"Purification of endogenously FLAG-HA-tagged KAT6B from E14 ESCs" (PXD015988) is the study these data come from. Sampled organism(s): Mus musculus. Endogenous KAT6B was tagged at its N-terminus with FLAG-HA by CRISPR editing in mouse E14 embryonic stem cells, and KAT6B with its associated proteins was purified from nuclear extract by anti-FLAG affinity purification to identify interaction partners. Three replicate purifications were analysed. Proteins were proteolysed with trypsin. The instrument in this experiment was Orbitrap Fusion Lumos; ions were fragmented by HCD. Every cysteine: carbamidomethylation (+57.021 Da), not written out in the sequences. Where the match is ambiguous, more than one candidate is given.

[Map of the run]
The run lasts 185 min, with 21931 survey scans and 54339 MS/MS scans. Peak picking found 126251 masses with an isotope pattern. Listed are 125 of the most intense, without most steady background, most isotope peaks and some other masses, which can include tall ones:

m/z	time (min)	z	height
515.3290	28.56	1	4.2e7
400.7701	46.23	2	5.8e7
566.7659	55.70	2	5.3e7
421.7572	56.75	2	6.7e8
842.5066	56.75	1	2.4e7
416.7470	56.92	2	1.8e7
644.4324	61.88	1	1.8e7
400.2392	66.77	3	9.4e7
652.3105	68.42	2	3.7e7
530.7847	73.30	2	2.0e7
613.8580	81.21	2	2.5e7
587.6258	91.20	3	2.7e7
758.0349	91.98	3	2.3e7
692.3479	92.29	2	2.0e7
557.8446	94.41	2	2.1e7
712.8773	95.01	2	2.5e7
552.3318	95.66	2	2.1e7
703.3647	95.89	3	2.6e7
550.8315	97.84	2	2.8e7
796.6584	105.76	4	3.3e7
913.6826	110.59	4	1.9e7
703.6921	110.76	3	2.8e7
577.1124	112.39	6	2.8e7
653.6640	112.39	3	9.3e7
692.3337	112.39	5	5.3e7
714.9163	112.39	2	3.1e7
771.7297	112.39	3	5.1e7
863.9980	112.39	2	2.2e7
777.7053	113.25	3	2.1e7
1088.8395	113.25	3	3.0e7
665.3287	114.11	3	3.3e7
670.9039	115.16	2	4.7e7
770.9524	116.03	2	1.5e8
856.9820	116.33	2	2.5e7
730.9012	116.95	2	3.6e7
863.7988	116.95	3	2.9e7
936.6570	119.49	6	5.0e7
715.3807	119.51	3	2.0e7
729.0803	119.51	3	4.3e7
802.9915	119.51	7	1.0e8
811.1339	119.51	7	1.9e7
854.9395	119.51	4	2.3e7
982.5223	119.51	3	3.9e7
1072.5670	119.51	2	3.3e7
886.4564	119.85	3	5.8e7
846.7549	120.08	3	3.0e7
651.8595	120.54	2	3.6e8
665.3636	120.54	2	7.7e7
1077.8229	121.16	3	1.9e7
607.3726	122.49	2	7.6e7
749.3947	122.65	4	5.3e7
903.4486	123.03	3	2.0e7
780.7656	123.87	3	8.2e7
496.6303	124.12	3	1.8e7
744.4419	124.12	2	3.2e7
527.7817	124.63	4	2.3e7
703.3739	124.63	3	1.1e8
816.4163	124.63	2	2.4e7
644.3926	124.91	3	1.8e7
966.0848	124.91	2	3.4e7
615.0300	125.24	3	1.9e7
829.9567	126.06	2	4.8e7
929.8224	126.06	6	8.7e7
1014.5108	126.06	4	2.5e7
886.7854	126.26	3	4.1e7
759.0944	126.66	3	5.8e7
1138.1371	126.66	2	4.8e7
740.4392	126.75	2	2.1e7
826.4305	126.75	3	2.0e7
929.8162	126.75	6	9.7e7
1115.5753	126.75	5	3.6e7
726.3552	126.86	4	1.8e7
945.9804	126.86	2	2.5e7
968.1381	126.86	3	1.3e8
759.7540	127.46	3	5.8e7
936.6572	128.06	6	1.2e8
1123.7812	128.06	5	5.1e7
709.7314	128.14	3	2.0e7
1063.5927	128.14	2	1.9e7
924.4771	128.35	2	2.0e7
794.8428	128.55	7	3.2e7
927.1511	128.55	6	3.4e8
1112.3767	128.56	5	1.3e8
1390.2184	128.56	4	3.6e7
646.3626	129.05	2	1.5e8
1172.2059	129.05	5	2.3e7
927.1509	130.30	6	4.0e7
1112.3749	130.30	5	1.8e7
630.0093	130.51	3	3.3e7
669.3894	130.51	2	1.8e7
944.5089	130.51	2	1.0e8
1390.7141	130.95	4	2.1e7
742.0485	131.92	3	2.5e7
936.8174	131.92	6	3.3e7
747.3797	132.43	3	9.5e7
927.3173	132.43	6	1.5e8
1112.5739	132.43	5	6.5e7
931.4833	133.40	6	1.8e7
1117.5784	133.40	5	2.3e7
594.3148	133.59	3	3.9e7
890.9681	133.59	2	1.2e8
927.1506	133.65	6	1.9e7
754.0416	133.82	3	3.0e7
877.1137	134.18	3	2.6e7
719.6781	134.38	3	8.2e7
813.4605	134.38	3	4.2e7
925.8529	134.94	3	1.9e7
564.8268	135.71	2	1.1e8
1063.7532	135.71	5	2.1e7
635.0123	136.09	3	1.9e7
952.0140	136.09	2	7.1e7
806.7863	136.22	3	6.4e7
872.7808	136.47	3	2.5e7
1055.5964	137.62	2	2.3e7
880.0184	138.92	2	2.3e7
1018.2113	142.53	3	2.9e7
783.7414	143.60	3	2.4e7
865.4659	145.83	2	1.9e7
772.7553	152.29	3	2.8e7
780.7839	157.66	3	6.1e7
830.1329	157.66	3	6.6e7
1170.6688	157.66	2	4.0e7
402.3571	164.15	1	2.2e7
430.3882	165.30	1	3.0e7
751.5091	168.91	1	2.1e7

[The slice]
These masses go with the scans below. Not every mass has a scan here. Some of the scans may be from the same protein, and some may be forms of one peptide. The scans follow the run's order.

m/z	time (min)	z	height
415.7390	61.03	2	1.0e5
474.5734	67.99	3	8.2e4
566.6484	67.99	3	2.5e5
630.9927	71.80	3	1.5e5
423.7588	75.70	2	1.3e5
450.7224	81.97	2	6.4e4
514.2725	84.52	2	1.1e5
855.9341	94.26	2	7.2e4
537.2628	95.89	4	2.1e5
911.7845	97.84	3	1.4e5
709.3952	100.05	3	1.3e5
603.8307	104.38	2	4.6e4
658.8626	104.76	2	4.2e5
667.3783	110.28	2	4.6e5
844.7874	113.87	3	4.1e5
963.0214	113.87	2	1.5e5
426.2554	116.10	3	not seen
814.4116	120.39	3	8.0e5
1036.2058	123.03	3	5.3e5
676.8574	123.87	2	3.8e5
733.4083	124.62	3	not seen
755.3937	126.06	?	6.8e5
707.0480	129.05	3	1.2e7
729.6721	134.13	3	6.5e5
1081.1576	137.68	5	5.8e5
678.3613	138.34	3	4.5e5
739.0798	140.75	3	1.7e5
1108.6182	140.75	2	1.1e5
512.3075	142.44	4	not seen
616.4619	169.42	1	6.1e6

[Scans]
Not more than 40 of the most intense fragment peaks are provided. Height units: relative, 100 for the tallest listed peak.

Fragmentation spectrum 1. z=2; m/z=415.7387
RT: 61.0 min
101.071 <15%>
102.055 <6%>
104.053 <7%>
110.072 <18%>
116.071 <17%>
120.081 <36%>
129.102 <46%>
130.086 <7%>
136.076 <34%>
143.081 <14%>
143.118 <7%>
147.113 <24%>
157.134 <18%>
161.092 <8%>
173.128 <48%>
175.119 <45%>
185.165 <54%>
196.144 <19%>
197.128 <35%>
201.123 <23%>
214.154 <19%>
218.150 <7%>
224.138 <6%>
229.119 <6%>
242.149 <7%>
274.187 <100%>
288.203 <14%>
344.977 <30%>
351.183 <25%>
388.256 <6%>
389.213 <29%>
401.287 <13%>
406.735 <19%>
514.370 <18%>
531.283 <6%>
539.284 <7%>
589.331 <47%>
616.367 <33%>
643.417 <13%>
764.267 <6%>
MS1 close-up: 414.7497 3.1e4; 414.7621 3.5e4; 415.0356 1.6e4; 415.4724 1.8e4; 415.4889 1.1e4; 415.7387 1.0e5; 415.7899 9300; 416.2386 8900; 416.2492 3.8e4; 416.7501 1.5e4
Possible identities: {"QLSLDVR": 0.70, "other": 0.30}
Fragment ions: 175.119 (y1+), 274.187 (y2+), 389.213 (y3+), 589.331 (y5+), 242.149 (b2+), 224.138 (b2-H2O+), 539.284 (b5-H2O+), 101.071 (a1+), 214.154 (a2+), 406.735 (p-H2O++)

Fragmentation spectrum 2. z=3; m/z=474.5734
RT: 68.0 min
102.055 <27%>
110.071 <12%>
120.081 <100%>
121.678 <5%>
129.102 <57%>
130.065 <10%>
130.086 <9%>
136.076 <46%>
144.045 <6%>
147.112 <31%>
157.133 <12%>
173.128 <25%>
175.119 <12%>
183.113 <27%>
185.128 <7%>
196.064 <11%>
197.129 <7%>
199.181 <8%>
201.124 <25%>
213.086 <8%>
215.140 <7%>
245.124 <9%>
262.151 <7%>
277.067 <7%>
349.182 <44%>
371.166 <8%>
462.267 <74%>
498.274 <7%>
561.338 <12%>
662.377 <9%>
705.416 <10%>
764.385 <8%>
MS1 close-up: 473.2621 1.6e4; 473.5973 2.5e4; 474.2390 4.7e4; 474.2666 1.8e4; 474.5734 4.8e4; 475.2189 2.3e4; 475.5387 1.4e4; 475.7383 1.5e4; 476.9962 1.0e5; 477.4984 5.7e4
Possible identities: {"EGKEWETVLSSR via the M+1 peak": 0.99}
Fragment ions: 175.119 (y1+), 262.151 (y2+), 349.182 (y3+), 462.267 (y4+), 561.338 (y5+), 662.377 (y6+), 245.124 (y2-NH3+), 371.166 (b6-H2O++), 102.055 (a1+)

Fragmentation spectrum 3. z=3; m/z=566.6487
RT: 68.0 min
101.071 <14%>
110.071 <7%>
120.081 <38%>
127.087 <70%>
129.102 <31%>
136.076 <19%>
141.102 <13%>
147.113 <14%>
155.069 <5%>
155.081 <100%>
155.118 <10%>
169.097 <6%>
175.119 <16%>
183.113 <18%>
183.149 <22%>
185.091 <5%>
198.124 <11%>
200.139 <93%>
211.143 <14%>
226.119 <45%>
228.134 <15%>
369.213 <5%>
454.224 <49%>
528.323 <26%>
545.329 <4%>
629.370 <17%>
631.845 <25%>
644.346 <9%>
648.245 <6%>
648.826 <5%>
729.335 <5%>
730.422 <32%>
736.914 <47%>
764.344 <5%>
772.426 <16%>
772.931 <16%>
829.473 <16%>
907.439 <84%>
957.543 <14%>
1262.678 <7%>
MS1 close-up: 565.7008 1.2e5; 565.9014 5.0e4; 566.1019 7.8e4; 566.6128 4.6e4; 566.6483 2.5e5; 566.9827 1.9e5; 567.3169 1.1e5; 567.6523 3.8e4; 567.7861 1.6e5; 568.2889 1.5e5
Possible identities: {"GPAPLGTFQVTTPQRK": 0.99}
Fragment ions: 147.113 (y1+), 528.323 (y4+), 629.370 (y5+), 730.422 (y6+), 957.543 (y8+), 1262.678 (y11+), 631.845 (y11++), 736.914 (y13++), 772.426 (y14++), 155.081 (b2+), 226.119 (b3+), 129.102 (y1-H2O+), 127.087 (a2+), 198.124 (a3+), 141.102 (PA-CO internal), 169.097 (PA internal), 183.149 (PL-CO internal), 200.139 (QV-CO internal), 211.143 (PL internal), 228.134 (QV internal), 369.213 (PLGT internal), 101.071 (imm. Q), 120.081 (imm. F), 772.931 (y14++ 13C)

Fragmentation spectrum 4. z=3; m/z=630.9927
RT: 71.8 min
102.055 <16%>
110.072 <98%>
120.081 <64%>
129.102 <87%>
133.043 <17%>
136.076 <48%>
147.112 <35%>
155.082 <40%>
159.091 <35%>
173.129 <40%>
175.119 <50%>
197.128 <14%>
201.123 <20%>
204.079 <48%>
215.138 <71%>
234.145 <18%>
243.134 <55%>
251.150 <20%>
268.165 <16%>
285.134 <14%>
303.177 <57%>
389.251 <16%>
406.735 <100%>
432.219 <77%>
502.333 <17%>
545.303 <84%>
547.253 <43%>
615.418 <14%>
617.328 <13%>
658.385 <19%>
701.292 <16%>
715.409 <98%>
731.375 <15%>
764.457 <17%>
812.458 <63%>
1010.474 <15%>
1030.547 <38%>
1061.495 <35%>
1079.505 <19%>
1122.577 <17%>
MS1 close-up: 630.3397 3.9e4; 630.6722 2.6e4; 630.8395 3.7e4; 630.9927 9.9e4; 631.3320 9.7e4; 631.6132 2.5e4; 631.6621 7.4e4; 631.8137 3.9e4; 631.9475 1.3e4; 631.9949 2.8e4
Possible identities: {"ELGQHLAADSGPGLIEQR": 0.90}
Fragment ions: 175.119 (y1+), 303.177 (y2+), 432.219 (y3+), 545.303 (y4+), 658.385 (y5+), 715.409 (y6+), 812.458 (y7+), 406.735 (y7++), 243.134 (b2+), 1079.505 (b11+), 731.375 (b7-H2O+), 1061.495 (b11-H2O+), 102.055 (a1+), 215.138 (a2+), 155.082 (GP internal), 251.150 (HL internal), 268.165 (PGL internal), 110.072 (imm. H)

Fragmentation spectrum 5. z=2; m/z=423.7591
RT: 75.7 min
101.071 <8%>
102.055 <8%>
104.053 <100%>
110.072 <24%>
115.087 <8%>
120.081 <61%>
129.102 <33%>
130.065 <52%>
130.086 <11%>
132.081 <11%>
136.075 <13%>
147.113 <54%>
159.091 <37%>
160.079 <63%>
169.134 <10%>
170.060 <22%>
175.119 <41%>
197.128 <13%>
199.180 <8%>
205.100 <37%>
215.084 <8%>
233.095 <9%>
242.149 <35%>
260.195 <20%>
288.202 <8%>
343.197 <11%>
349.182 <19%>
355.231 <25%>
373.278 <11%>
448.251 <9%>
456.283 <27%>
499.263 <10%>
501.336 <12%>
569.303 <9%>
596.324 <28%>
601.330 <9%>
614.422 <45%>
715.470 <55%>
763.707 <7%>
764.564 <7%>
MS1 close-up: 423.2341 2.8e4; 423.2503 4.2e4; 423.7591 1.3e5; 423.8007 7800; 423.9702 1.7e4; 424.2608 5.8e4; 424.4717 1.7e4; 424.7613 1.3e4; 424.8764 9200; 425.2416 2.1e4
Possible identities: {"MTLQLIK": 0.99}
Fragment ions: 147.113 (y1+), 260.195 (y2+), 373.278 (y3+), 501.336 (y4+), 614.422 (y5+), 715.470 (y6+), 233.095 (b2+), 129.102 (y1-H2O+), 130.086 (y1-NH3+), 215.084 (b2-H2O+), 205.100 (a2+), 343.197 (TLQ internal), 355.231 (LQL internal), 456.283 (TLQL internal), 101.071 (imm. Q), 104.053 (imm. M)

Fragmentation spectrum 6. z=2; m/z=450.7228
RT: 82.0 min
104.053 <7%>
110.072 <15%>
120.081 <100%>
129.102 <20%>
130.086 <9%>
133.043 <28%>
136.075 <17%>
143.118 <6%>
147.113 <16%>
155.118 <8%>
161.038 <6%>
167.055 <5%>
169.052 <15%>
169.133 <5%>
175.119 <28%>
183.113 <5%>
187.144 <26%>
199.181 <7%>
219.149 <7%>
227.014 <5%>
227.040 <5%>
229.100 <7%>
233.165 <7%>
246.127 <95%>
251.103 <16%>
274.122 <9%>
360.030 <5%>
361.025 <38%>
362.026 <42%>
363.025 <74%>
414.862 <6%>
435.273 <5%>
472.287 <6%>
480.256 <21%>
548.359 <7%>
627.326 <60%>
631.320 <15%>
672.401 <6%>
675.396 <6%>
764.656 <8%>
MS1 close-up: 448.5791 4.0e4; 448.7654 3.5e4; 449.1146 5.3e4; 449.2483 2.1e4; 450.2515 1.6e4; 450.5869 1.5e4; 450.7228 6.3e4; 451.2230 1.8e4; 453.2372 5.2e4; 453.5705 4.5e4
Possible identities: {"CLFSAFR": 0.90}
Fragment ions: 175.119 (y1+), 480.256 (y4+), 627.326 (y5+), 274.122 (b2+), 133.043 (a1+), 246.127 (a2+), 120.081 (imm. F)

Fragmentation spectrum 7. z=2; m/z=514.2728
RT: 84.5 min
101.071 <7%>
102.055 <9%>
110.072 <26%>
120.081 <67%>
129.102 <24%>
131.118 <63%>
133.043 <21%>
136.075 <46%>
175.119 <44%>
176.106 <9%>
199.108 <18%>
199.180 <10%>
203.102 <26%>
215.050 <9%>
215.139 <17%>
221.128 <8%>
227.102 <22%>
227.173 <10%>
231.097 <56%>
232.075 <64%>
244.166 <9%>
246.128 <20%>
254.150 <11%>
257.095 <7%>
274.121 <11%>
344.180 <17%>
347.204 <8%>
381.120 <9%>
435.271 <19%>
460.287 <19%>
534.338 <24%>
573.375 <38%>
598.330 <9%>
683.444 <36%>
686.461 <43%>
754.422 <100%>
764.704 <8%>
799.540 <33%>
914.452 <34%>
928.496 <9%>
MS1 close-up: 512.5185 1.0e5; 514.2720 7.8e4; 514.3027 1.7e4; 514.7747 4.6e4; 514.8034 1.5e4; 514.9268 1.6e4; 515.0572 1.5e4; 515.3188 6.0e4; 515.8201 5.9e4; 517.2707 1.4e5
Possible identities: {"LCGYVIFR": 0.98}
Fragment ions: 175.119 (y1+), 435.271 (y3+), 534.338 (y4+), 754.422 (y6+), 914.452 (y7+), 274.121 (b2+), 246.128 (a2+), 381.120 (CGY internal), 120.081 (imm. F), 133.043 (imm. C(cam)), 136.075 (imm. Y)

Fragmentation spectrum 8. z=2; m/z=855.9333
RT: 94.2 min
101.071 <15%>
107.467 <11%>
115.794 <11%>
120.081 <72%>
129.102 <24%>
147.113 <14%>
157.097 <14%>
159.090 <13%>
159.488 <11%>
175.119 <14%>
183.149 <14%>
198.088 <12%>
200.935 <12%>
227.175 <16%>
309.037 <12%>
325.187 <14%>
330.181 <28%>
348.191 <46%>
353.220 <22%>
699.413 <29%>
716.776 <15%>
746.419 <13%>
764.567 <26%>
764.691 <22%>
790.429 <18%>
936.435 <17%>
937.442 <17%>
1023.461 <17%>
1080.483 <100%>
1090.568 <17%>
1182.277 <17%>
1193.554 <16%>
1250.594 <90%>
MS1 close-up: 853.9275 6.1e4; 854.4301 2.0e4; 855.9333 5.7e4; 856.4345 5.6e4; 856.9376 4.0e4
Possible identities: {"FSILGLGSSSGTSASSPR": 0.90}
Fragment ions: 175.119 (y1+), 936.435 (y10+), 1023.461 (y11+), 1080.483 (y12+), 1250.594 (y14+), 348.191 (b3+), 330.181 (b3-H2O+), 227.175 (IL internal), 120.081 (imm. F), 937.442 (y10+ 13C)

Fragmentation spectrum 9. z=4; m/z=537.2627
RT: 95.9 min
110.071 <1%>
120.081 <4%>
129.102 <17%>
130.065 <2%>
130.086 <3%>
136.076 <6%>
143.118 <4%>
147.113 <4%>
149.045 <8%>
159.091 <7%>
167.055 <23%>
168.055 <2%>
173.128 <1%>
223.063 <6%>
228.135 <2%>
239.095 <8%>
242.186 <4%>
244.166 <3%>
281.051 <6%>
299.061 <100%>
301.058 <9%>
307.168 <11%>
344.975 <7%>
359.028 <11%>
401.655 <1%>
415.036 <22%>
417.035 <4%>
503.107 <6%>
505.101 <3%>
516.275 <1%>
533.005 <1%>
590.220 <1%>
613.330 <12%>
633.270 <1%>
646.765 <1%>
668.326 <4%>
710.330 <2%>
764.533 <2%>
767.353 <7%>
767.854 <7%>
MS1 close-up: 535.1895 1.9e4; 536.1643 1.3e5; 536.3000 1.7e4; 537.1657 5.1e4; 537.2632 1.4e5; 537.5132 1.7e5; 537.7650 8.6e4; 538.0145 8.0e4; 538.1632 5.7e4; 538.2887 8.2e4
Possible identities: {"KKSGDPSAGPDAGLSPGSQGDSK via the M+3 peak": 0.30, "other": 0.70}
Fragment ions: 147.113 (y1+), 129.102 (b2++), 516.275 (b5+), 613.330 (b6+), 307.168 (b6++), 130.086 (y1-NH3+)

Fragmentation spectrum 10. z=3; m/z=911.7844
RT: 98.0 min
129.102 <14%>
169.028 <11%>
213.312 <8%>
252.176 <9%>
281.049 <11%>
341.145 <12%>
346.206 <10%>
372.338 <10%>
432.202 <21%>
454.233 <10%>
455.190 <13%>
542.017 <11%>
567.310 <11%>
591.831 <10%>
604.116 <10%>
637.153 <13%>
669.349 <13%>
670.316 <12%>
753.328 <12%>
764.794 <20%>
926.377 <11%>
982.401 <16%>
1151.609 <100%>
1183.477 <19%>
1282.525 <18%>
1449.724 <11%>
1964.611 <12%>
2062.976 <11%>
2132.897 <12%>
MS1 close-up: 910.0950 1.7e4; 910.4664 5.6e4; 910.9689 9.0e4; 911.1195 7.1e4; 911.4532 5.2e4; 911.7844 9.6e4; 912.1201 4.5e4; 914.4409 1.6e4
Possible identities: {"VKLEDQGLPENLIVSNGGDSSFPCR via the M+2 peak": 0.50, "VKLEDQGLPEN(deam)LIVSNGGDSSFPCR via the M+1 peak": 0.05, "other": 0.45}
Fragment ions (first sequence): 432.202 (y3+), 753.328 (y6+), 982.401 (y9+), 1183.477 (y11+), 1282.525 (y12+), 567.310 (b5-H2O+), 341.145 (PEN internal)

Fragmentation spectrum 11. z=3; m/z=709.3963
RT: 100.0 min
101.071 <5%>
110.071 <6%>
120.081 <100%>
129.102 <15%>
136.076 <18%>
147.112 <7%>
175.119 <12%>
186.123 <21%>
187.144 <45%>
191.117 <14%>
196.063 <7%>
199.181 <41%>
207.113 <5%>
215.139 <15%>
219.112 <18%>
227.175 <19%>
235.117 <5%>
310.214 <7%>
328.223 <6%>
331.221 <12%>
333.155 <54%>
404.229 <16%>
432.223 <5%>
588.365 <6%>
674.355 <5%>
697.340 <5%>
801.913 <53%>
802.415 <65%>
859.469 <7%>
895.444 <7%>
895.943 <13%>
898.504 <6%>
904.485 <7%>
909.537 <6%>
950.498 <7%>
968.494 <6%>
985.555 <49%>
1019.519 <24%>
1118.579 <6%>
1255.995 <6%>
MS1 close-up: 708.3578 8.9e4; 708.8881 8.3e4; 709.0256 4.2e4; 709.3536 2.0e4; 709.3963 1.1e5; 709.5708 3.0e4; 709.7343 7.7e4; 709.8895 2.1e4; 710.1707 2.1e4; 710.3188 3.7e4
Possible identities: {"LITLKDPQVVCEAASAGLLK": 0.90}
Fragment ions: 147.112 (y1+), 187.144 (y3++), 588.365 (y6+), 1019.519 (y10+), 1118.579 (y11+), 950.498 (y18++), 227.175 (b2+), 328.223 (b3+), 909.537 (b8+), 129.102 (y1-H2O+), 310.214 (b3-H2O+), 199.181 (a2+), 101.071 (imm. Q)

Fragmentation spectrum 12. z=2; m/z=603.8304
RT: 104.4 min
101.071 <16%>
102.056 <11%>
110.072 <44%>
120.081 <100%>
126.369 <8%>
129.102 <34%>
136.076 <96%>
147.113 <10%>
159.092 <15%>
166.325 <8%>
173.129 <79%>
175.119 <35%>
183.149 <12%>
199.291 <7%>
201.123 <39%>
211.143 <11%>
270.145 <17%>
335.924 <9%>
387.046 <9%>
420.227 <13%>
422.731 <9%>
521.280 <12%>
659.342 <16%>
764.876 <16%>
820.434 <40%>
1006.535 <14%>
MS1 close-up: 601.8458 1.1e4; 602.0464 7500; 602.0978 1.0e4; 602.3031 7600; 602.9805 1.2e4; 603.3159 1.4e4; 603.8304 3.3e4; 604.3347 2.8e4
Possible identities: {"SLSVWLTCLK": 0.99}
Fragment ions: 147.113 (y1+), 420.227 (y3+), 521.280 (y4+), 820.434 (y6+), 1006.535 (y8+), 201.123 (b2+), 129.102 (y1-H2O+), 270.145 (b3-H2O+), 173.129 (a2+), 159.092 (imm. W)

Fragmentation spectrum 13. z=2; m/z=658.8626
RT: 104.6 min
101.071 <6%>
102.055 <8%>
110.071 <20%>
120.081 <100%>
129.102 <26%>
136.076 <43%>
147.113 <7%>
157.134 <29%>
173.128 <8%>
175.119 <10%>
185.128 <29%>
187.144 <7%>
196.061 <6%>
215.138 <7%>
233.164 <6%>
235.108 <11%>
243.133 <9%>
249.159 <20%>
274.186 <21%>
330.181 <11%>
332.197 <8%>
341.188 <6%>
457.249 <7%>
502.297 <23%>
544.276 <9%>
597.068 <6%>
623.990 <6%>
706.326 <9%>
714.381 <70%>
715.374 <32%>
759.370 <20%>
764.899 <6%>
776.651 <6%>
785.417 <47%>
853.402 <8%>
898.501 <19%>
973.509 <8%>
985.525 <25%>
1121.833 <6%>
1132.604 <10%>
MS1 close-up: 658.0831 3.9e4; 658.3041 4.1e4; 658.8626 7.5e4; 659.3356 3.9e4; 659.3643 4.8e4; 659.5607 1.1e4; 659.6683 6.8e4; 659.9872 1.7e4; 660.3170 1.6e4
Possible identities: {"ALFSLAPDVEVR": 0.99}
Fragment ions: 175.119 (y1+), 274.186 (y2+), 502.297 (y4+), 714.381 (y6+), 785.417 (y7+), 898.501 (y8+), 985.525 (y9+), 1132.604 (y10+), 185.128 (b2+), 332.197 (b3+), 157.134 (a2+), 235.108 (FS internal), 102.055 (imm. E), 120.081 (imm. F)

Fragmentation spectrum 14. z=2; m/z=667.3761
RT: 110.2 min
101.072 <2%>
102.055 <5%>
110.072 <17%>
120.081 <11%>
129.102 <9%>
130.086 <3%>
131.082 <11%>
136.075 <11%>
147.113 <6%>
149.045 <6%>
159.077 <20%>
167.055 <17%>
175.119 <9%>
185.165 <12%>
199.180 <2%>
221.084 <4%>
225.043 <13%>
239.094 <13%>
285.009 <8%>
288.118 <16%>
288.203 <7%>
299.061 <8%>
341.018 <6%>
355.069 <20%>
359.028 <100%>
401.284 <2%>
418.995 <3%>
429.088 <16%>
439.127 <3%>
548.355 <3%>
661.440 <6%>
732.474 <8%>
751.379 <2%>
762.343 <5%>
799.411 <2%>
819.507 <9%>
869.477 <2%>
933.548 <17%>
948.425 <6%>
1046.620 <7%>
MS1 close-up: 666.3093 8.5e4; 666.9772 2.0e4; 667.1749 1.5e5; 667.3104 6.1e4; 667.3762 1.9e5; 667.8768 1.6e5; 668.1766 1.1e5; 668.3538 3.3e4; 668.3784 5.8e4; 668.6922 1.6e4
Possible identities: {"SAELNSALFLLR": 0.99}
Fragment ions: 175.119 (y1+), 288.203 (y2+), 401.284 (y3+), 548.355 (y4+), 661.440 (y5+), 732.474 (y6+), 819.507 (y7+), 933.548 (y8+), 159.077 (b2+), 288.118 (b3+), 131.082 (a2+), 102.055 (imm. E), 120.081 (imm. F)

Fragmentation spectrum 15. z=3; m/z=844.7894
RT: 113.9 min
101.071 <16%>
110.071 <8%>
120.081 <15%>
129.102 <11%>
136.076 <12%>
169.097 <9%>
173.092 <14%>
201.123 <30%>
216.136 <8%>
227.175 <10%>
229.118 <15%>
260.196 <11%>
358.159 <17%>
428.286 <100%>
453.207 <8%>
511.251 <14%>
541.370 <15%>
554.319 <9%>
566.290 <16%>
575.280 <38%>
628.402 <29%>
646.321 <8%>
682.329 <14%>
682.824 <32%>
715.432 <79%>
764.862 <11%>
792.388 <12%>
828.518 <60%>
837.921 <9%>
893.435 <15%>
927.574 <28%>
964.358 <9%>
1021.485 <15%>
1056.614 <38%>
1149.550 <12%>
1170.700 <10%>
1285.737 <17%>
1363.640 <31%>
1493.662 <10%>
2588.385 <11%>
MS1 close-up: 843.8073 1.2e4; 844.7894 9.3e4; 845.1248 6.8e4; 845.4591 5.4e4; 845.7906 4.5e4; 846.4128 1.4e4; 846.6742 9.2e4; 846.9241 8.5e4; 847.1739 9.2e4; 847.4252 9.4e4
Possible identities: {"ILSHDPETQQVDIEVLSSLPALK": 0.99}
Fragment ions: 260.196 (y2+), 428.286 (y4+), 541.370 (y5+), 628.402 (y6+), 715.432 (y7+), 828.518 (y8+), 227.175 (b2+), 566.290 (b5+), 792.388 (b7+), 893.435 (b8+), 1021.485 (b9+), 511.251 (b9++), 1149.550 (b10+), 575.280 (b10++), 1363.640 (b12+), 682.329 (b12++), 129.102 (y1-H2O+), 169.097 (PA internal), 201.123 (LS internal), 229.118 (DI internal), 358.159 (DIE internal), 453.207 (LSHD internal), 101.071 (imm. Q), 110.071 (imm. H)

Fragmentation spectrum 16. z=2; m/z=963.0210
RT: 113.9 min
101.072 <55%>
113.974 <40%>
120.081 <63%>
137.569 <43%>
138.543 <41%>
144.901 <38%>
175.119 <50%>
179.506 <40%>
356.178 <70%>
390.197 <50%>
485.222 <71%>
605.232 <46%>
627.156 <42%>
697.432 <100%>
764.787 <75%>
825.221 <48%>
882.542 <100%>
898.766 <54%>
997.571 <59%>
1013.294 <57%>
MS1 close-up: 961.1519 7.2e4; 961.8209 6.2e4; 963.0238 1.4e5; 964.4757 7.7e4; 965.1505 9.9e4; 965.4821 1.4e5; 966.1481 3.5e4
Possible identities: none found

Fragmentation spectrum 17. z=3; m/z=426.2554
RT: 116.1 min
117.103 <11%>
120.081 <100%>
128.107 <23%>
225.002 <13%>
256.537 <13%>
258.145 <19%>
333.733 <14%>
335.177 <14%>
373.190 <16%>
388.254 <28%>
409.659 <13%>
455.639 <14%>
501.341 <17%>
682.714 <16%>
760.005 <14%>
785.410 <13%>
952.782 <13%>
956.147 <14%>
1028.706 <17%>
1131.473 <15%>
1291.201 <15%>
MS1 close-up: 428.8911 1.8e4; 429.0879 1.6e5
Possible identities: {"LVCLAAFILQK via the M+1 peak": 0.85, "other": 0.15}
Fragment ions: 388.254 (y3+), 501.341 (y4+), 373.190 (b3+), 258.145 (y2-NH3+), 120.081 (imm. F)

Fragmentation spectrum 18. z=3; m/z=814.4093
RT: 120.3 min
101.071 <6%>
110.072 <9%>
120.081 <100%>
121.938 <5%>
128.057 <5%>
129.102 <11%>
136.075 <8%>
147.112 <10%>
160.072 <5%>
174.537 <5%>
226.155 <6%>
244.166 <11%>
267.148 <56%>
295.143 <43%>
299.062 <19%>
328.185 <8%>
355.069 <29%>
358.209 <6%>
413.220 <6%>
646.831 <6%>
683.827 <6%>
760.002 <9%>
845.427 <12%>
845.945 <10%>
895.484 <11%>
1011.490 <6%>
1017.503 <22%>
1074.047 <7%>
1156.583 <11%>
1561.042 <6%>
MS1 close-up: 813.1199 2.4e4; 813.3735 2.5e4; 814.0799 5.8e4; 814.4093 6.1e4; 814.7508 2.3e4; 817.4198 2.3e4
Possible identities: {"FFIEDVVLANHPN(deam)LFNPDNPK": 0.35, "FFIEDVVLAN(deam)HPNLFNPDNPK": 0.25, "FFIEDVVLANHPNLFN(deam)PDNPK": 0.15, "other": 0.25}
Fragment ions (first sequence): 147.112 (y1+), 244.166 (y2+), 358.209 (y3+), 1156.583 (y10+), 845.945 (y15++), 1017.503 (y18++), 1074.047 (y19++), 295.143 (b2+), 129.102 (y1-H2O+), 226.155 (y2-H2O+), 267.148 (a2+), 110.072 (imm. H), 120.081 (imm. F)

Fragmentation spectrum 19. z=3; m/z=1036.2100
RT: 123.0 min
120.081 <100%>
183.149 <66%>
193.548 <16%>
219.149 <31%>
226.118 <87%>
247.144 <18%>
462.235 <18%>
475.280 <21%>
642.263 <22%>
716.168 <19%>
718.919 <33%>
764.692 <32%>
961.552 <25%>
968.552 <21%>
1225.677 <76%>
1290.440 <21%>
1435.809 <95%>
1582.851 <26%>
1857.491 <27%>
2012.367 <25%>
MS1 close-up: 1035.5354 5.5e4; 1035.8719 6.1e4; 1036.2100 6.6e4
Possible identities: {"FVNTQTQGCFPQLFPISAVTNSGVHLLK via the M+3 peak": 0.55, "other": 0.45}
Fragment ions: 968.552 (y9+), 247.144 (b2+), 462.235 (b4+), 219.149 (a2+), 226.118 (PQ internal), 120.081 (imm. F)

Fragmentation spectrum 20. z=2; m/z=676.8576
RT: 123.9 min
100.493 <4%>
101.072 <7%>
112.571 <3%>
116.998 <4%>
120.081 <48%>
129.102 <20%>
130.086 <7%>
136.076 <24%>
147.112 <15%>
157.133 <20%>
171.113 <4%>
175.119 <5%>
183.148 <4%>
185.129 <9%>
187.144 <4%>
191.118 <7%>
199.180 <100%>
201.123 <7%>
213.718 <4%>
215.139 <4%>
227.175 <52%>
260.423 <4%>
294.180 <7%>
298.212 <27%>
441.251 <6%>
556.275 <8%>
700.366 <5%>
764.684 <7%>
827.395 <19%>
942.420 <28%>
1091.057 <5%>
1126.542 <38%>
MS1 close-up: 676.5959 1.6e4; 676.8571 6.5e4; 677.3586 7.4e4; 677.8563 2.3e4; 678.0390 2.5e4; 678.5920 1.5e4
Possible identities: {"LIALDAAEDFFK": 0.99}
Fragment ions: 147.112 (y1+), 294.180 (y2+), 441.251 (y3+), 556.275 (y4+), 827.395 (y7+), 942.420 (y8+), 1126.542 (y10+), 227.175 (b2+), 298.212 (b3+), 129.102 (y1-H2O+), 130.086 (y1-NH3+), 199.180 (a2+), 157.133 (IA-CO internal), 185.129 (IA internal), 120.081 (imm. F)

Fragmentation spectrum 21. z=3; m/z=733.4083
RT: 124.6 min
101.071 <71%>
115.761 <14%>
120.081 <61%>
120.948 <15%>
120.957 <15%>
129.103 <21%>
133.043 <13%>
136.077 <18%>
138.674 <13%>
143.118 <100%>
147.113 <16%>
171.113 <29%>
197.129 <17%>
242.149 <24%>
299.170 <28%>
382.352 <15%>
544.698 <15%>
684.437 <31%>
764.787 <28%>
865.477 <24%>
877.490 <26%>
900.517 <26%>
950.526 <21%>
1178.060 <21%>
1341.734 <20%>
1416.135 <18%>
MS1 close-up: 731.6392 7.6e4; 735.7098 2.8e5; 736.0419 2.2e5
Possible identities: {"GIQGLLQFIQEASEPVNVKK": 0.90}
Fragment ions: 147.113 (y1+), 684.437 (y6+), 900.517 (y8+), 1341.734 (y12+), 865.477 (y15++), 950.526 (y17++), 171.113 (b2+), 299.170 (b3+), 129.103 (y1-H2O+), 143.118 (a2+), 197.129 (PV internal), 242.149 (IQ internal), 101.071 (imm. Q), 120.081 (imm. F)

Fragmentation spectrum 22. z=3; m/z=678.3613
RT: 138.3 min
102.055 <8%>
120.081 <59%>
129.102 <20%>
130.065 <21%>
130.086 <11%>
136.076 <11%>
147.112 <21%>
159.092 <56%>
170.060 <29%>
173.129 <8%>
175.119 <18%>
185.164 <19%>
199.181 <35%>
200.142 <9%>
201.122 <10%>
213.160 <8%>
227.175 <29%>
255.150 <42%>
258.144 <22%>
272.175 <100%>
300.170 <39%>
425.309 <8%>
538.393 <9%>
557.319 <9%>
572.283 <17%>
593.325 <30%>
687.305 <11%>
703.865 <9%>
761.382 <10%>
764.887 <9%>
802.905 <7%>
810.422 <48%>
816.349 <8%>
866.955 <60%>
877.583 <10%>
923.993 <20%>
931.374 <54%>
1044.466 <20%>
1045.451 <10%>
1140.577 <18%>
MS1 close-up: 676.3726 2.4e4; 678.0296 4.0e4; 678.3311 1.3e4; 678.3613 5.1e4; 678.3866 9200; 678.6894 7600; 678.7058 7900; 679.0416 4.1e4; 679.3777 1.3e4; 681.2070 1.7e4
Possible identities: {"WLIVDEADRILDLGFEK via the M+1 peak": 0.90}
Fragment ions: 147.112 (y1+), 593.325 (y5+), 810.422 (y14++), 866.955 (y15++), 300.170 (b2+), 129.102 (y1-H2O+), 130.086 (y1-NH3+), 258.144 (y2-H2O+), 272.175 (a2+), 185.164 (IV-CO internal), 199.181 (LI-CO internal), 213.160 (IV internal), 227.175 (LI internal), 102.055 (imm. E), 120.081 (imm. F), 159.092 (imm. W)

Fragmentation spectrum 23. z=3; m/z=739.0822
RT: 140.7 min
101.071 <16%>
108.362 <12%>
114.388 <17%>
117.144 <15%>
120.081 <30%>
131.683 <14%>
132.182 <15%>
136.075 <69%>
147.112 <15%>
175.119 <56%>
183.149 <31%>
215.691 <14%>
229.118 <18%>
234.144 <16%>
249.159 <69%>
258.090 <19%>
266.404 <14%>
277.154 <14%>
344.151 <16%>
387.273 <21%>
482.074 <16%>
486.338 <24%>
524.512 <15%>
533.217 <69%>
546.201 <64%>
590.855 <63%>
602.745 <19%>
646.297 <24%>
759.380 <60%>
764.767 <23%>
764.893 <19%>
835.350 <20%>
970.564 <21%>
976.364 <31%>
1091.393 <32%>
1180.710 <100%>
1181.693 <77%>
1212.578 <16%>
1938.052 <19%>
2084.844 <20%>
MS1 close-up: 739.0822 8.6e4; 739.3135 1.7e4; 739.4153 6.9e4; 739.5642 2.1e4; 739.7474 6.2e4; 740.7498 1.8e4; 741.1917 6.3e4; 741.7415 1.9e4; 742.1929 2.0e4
Possible identities: {"YLPCFQILPLDQQLVLVR": 0.90}
Fragment ions: 175.119 (y1+), 387.273 (y3+), 486.338 (y4+), 970.564 (y8+), 1180.710 (y10+), 590.855 (y10++), 277.154 (b2+), 249.159 (a2+), 533.217 (PCFQ internal), 646.297 (PCFQI internal), 759.380 (PCFQIL internal), 101.071 (imm. Q), 120.081 (imm. F), 136.075 (imm. Y)

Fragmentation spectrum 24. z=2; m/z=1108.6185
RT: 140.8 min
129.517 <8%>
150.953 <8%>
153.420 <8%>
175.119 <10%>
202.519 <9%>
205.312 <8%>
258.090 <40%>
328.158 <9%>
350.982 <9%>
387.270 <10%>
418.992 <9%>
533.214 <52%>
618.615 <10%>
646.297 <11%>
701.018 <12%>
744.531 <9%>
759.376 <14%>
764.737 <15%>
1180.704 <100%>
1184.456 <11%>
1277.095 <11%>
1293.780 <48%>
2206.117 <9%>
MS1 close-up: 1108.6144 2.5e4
Possible identities: {"YLPCFQILPLDQQLVLVR via the M+1 peak": 0.60, "other": 0.40}
Fragment ions: 175.119 (y1+), 387.270 (y3+), 1180.704 (y10+), 1293.780 (y11+), 533.214 (PCFQ internal)

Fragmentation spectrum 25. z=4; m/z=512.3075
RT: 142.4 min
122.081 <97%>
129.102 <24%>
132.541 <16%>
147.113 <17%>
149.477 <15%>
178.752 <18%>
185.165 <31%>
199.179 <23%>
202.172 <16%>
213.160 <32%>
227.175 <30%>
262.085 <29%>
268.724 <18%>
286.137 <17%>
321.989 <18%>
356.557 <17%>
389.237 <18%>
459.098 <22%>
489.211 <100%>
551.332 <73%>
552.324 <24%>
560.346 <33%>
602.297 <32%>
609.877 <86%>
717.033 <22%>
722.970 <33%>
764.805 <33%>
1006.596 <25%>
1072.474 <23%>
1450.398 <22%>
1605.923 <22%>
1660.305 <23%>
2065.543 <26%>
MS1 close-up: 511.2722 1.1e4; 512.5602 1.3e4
Possible identities: {"TCNLILIVLDVLKPLGHK": 0.90}
Fragment ions: 147.113 (y1+), 551.332 (y5+), 1006.596 (y9+), 560.346 (y10++), 609.877 (y11++), 722.970 (y13++), 262.085 (b2+), 489.211 (b4+), 602.297 (b5+), 129.102 (y1-H2O+), 185.165 (IV-CO internal), 199.179 (LI-CO internal), 213.160 (IV internal), 227.175 (LI internal)

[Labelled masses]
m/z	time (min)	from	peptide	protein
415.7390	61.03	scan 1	QLSLDVR (uncertain)	Ppan, if the peptide is right
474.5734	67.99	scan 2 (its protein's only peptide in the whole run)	EGKEWETVLSSR via the M+1 peak	Hira (rests on one peptide)
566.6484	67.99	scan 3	GPAPLGTFQVTTPQRK	Lbr
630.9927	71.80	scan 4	ELGQHLAADSGPGLIEQR	Gtpbp8
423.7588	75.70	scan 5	MTLQLIK	Ppan
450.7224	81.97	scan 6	CLFSAFR	Dhx40
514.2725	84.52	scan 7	LCGYVIFR	Lbr
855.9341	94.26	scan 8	FSILGLGSSSGTSASSPR	Arid3b
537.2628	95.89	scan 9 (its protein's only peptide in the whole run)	KKSGDPSAGPDAGLSPGSQGDSK via the M+3 peak (only a guess)	Myo9b, if the peptide is right (rests on one peptide)
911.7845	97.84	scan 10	VKLEDQGLPENLIVSNGGDSSFPCR via the M+2 peak (uncertain)	Coil, if the peptide is right
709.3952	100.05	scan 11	LITLKDPQVVCEAASAGLLK	Nr0b1
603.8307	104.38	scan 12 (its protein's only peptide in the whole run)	SLSVWLTCLK	Hira (rests on one peptide)
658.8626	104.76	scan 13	ALFSLAPDVEVR	Gtpbp8
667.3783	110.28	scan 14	SAELNSALFLLR	Nr0b1
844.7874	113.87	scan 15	ILSHDPETQQVDIEVLSSLPALK	Coil
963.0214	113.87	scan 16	unassigned	-
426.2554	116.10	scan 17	LVCLAAFILQK via the M+1 peak	Ddx31
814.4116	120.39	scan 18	FFIEDVVLANHPN(deam)LFNPDNPK (only a guess)	Mre11, if the peptide is right
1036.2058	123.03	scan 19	FVNTQTQGCFPQLFPISAVTNSGVHLLK via the M+3 peak (uncertain)	Gtpbp8, if the peptide is right
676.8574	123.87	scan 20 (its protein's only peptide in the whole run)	LIALDAAEDFFK	Mreg (rests on one peptide)
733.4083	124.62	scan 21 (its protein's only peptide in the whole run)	GIQGLLQFIQEASEPVNVKK	Exo1 (rests on one peptide)
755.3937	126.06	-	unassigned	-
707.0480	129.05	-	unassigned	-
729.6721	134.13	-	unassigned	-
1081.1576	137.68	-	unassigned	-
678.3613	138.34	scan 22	WLIVDEADRILDLGFEK via the M+1 peak	Ddx31
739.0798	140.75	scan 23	YLPCFQILPLDQQLVLVR	Nr0b1
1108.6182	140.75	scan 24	YLPCFQILPLDQQLVLVR via the M+1 peak (uncertain)	Nr0b1, if the peptide is right
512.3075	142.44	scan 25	TCNLILIVLDVLKPLGHK	Drg1
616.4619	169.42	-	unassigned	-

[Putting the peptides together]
- Scans 2 and 12: 2 peptides of Protein HIRA (Hira, Q61666). These scans cover residues 308-317 and 724-735 of its 1015 residues.
- Scans 3 and 7: 2 peptides of Delta(14)-sterol reductase LBR (Lbr, Q3U9G9). These scans cover residues 201-216 and 506-513 of its 626 residues.
- Scans 4 and 13: 2 peptides of GTP-binding protein 8 (Gtpbp8, Q9CY28). These scans cover residues 53-70 and 130-141 of its 285 residues. Scan 19 may belong here too.
- Scans 11, 14 and 23: 3 peptides of Nuclear receptor subfamily 0 group B member 1 (Nr0b1, Q61066). These scans cover residues 247-266, 273-290 and 428-439 of its 472 residues. Scan 24 may belong here too.
- Scans 17 and 22: 2 peptides of ATP-dependent DNA helicase DDX31 (Ddx31, Q6NZQ2). These scans cover residues 257-273 and 358-368 of its 687 residues.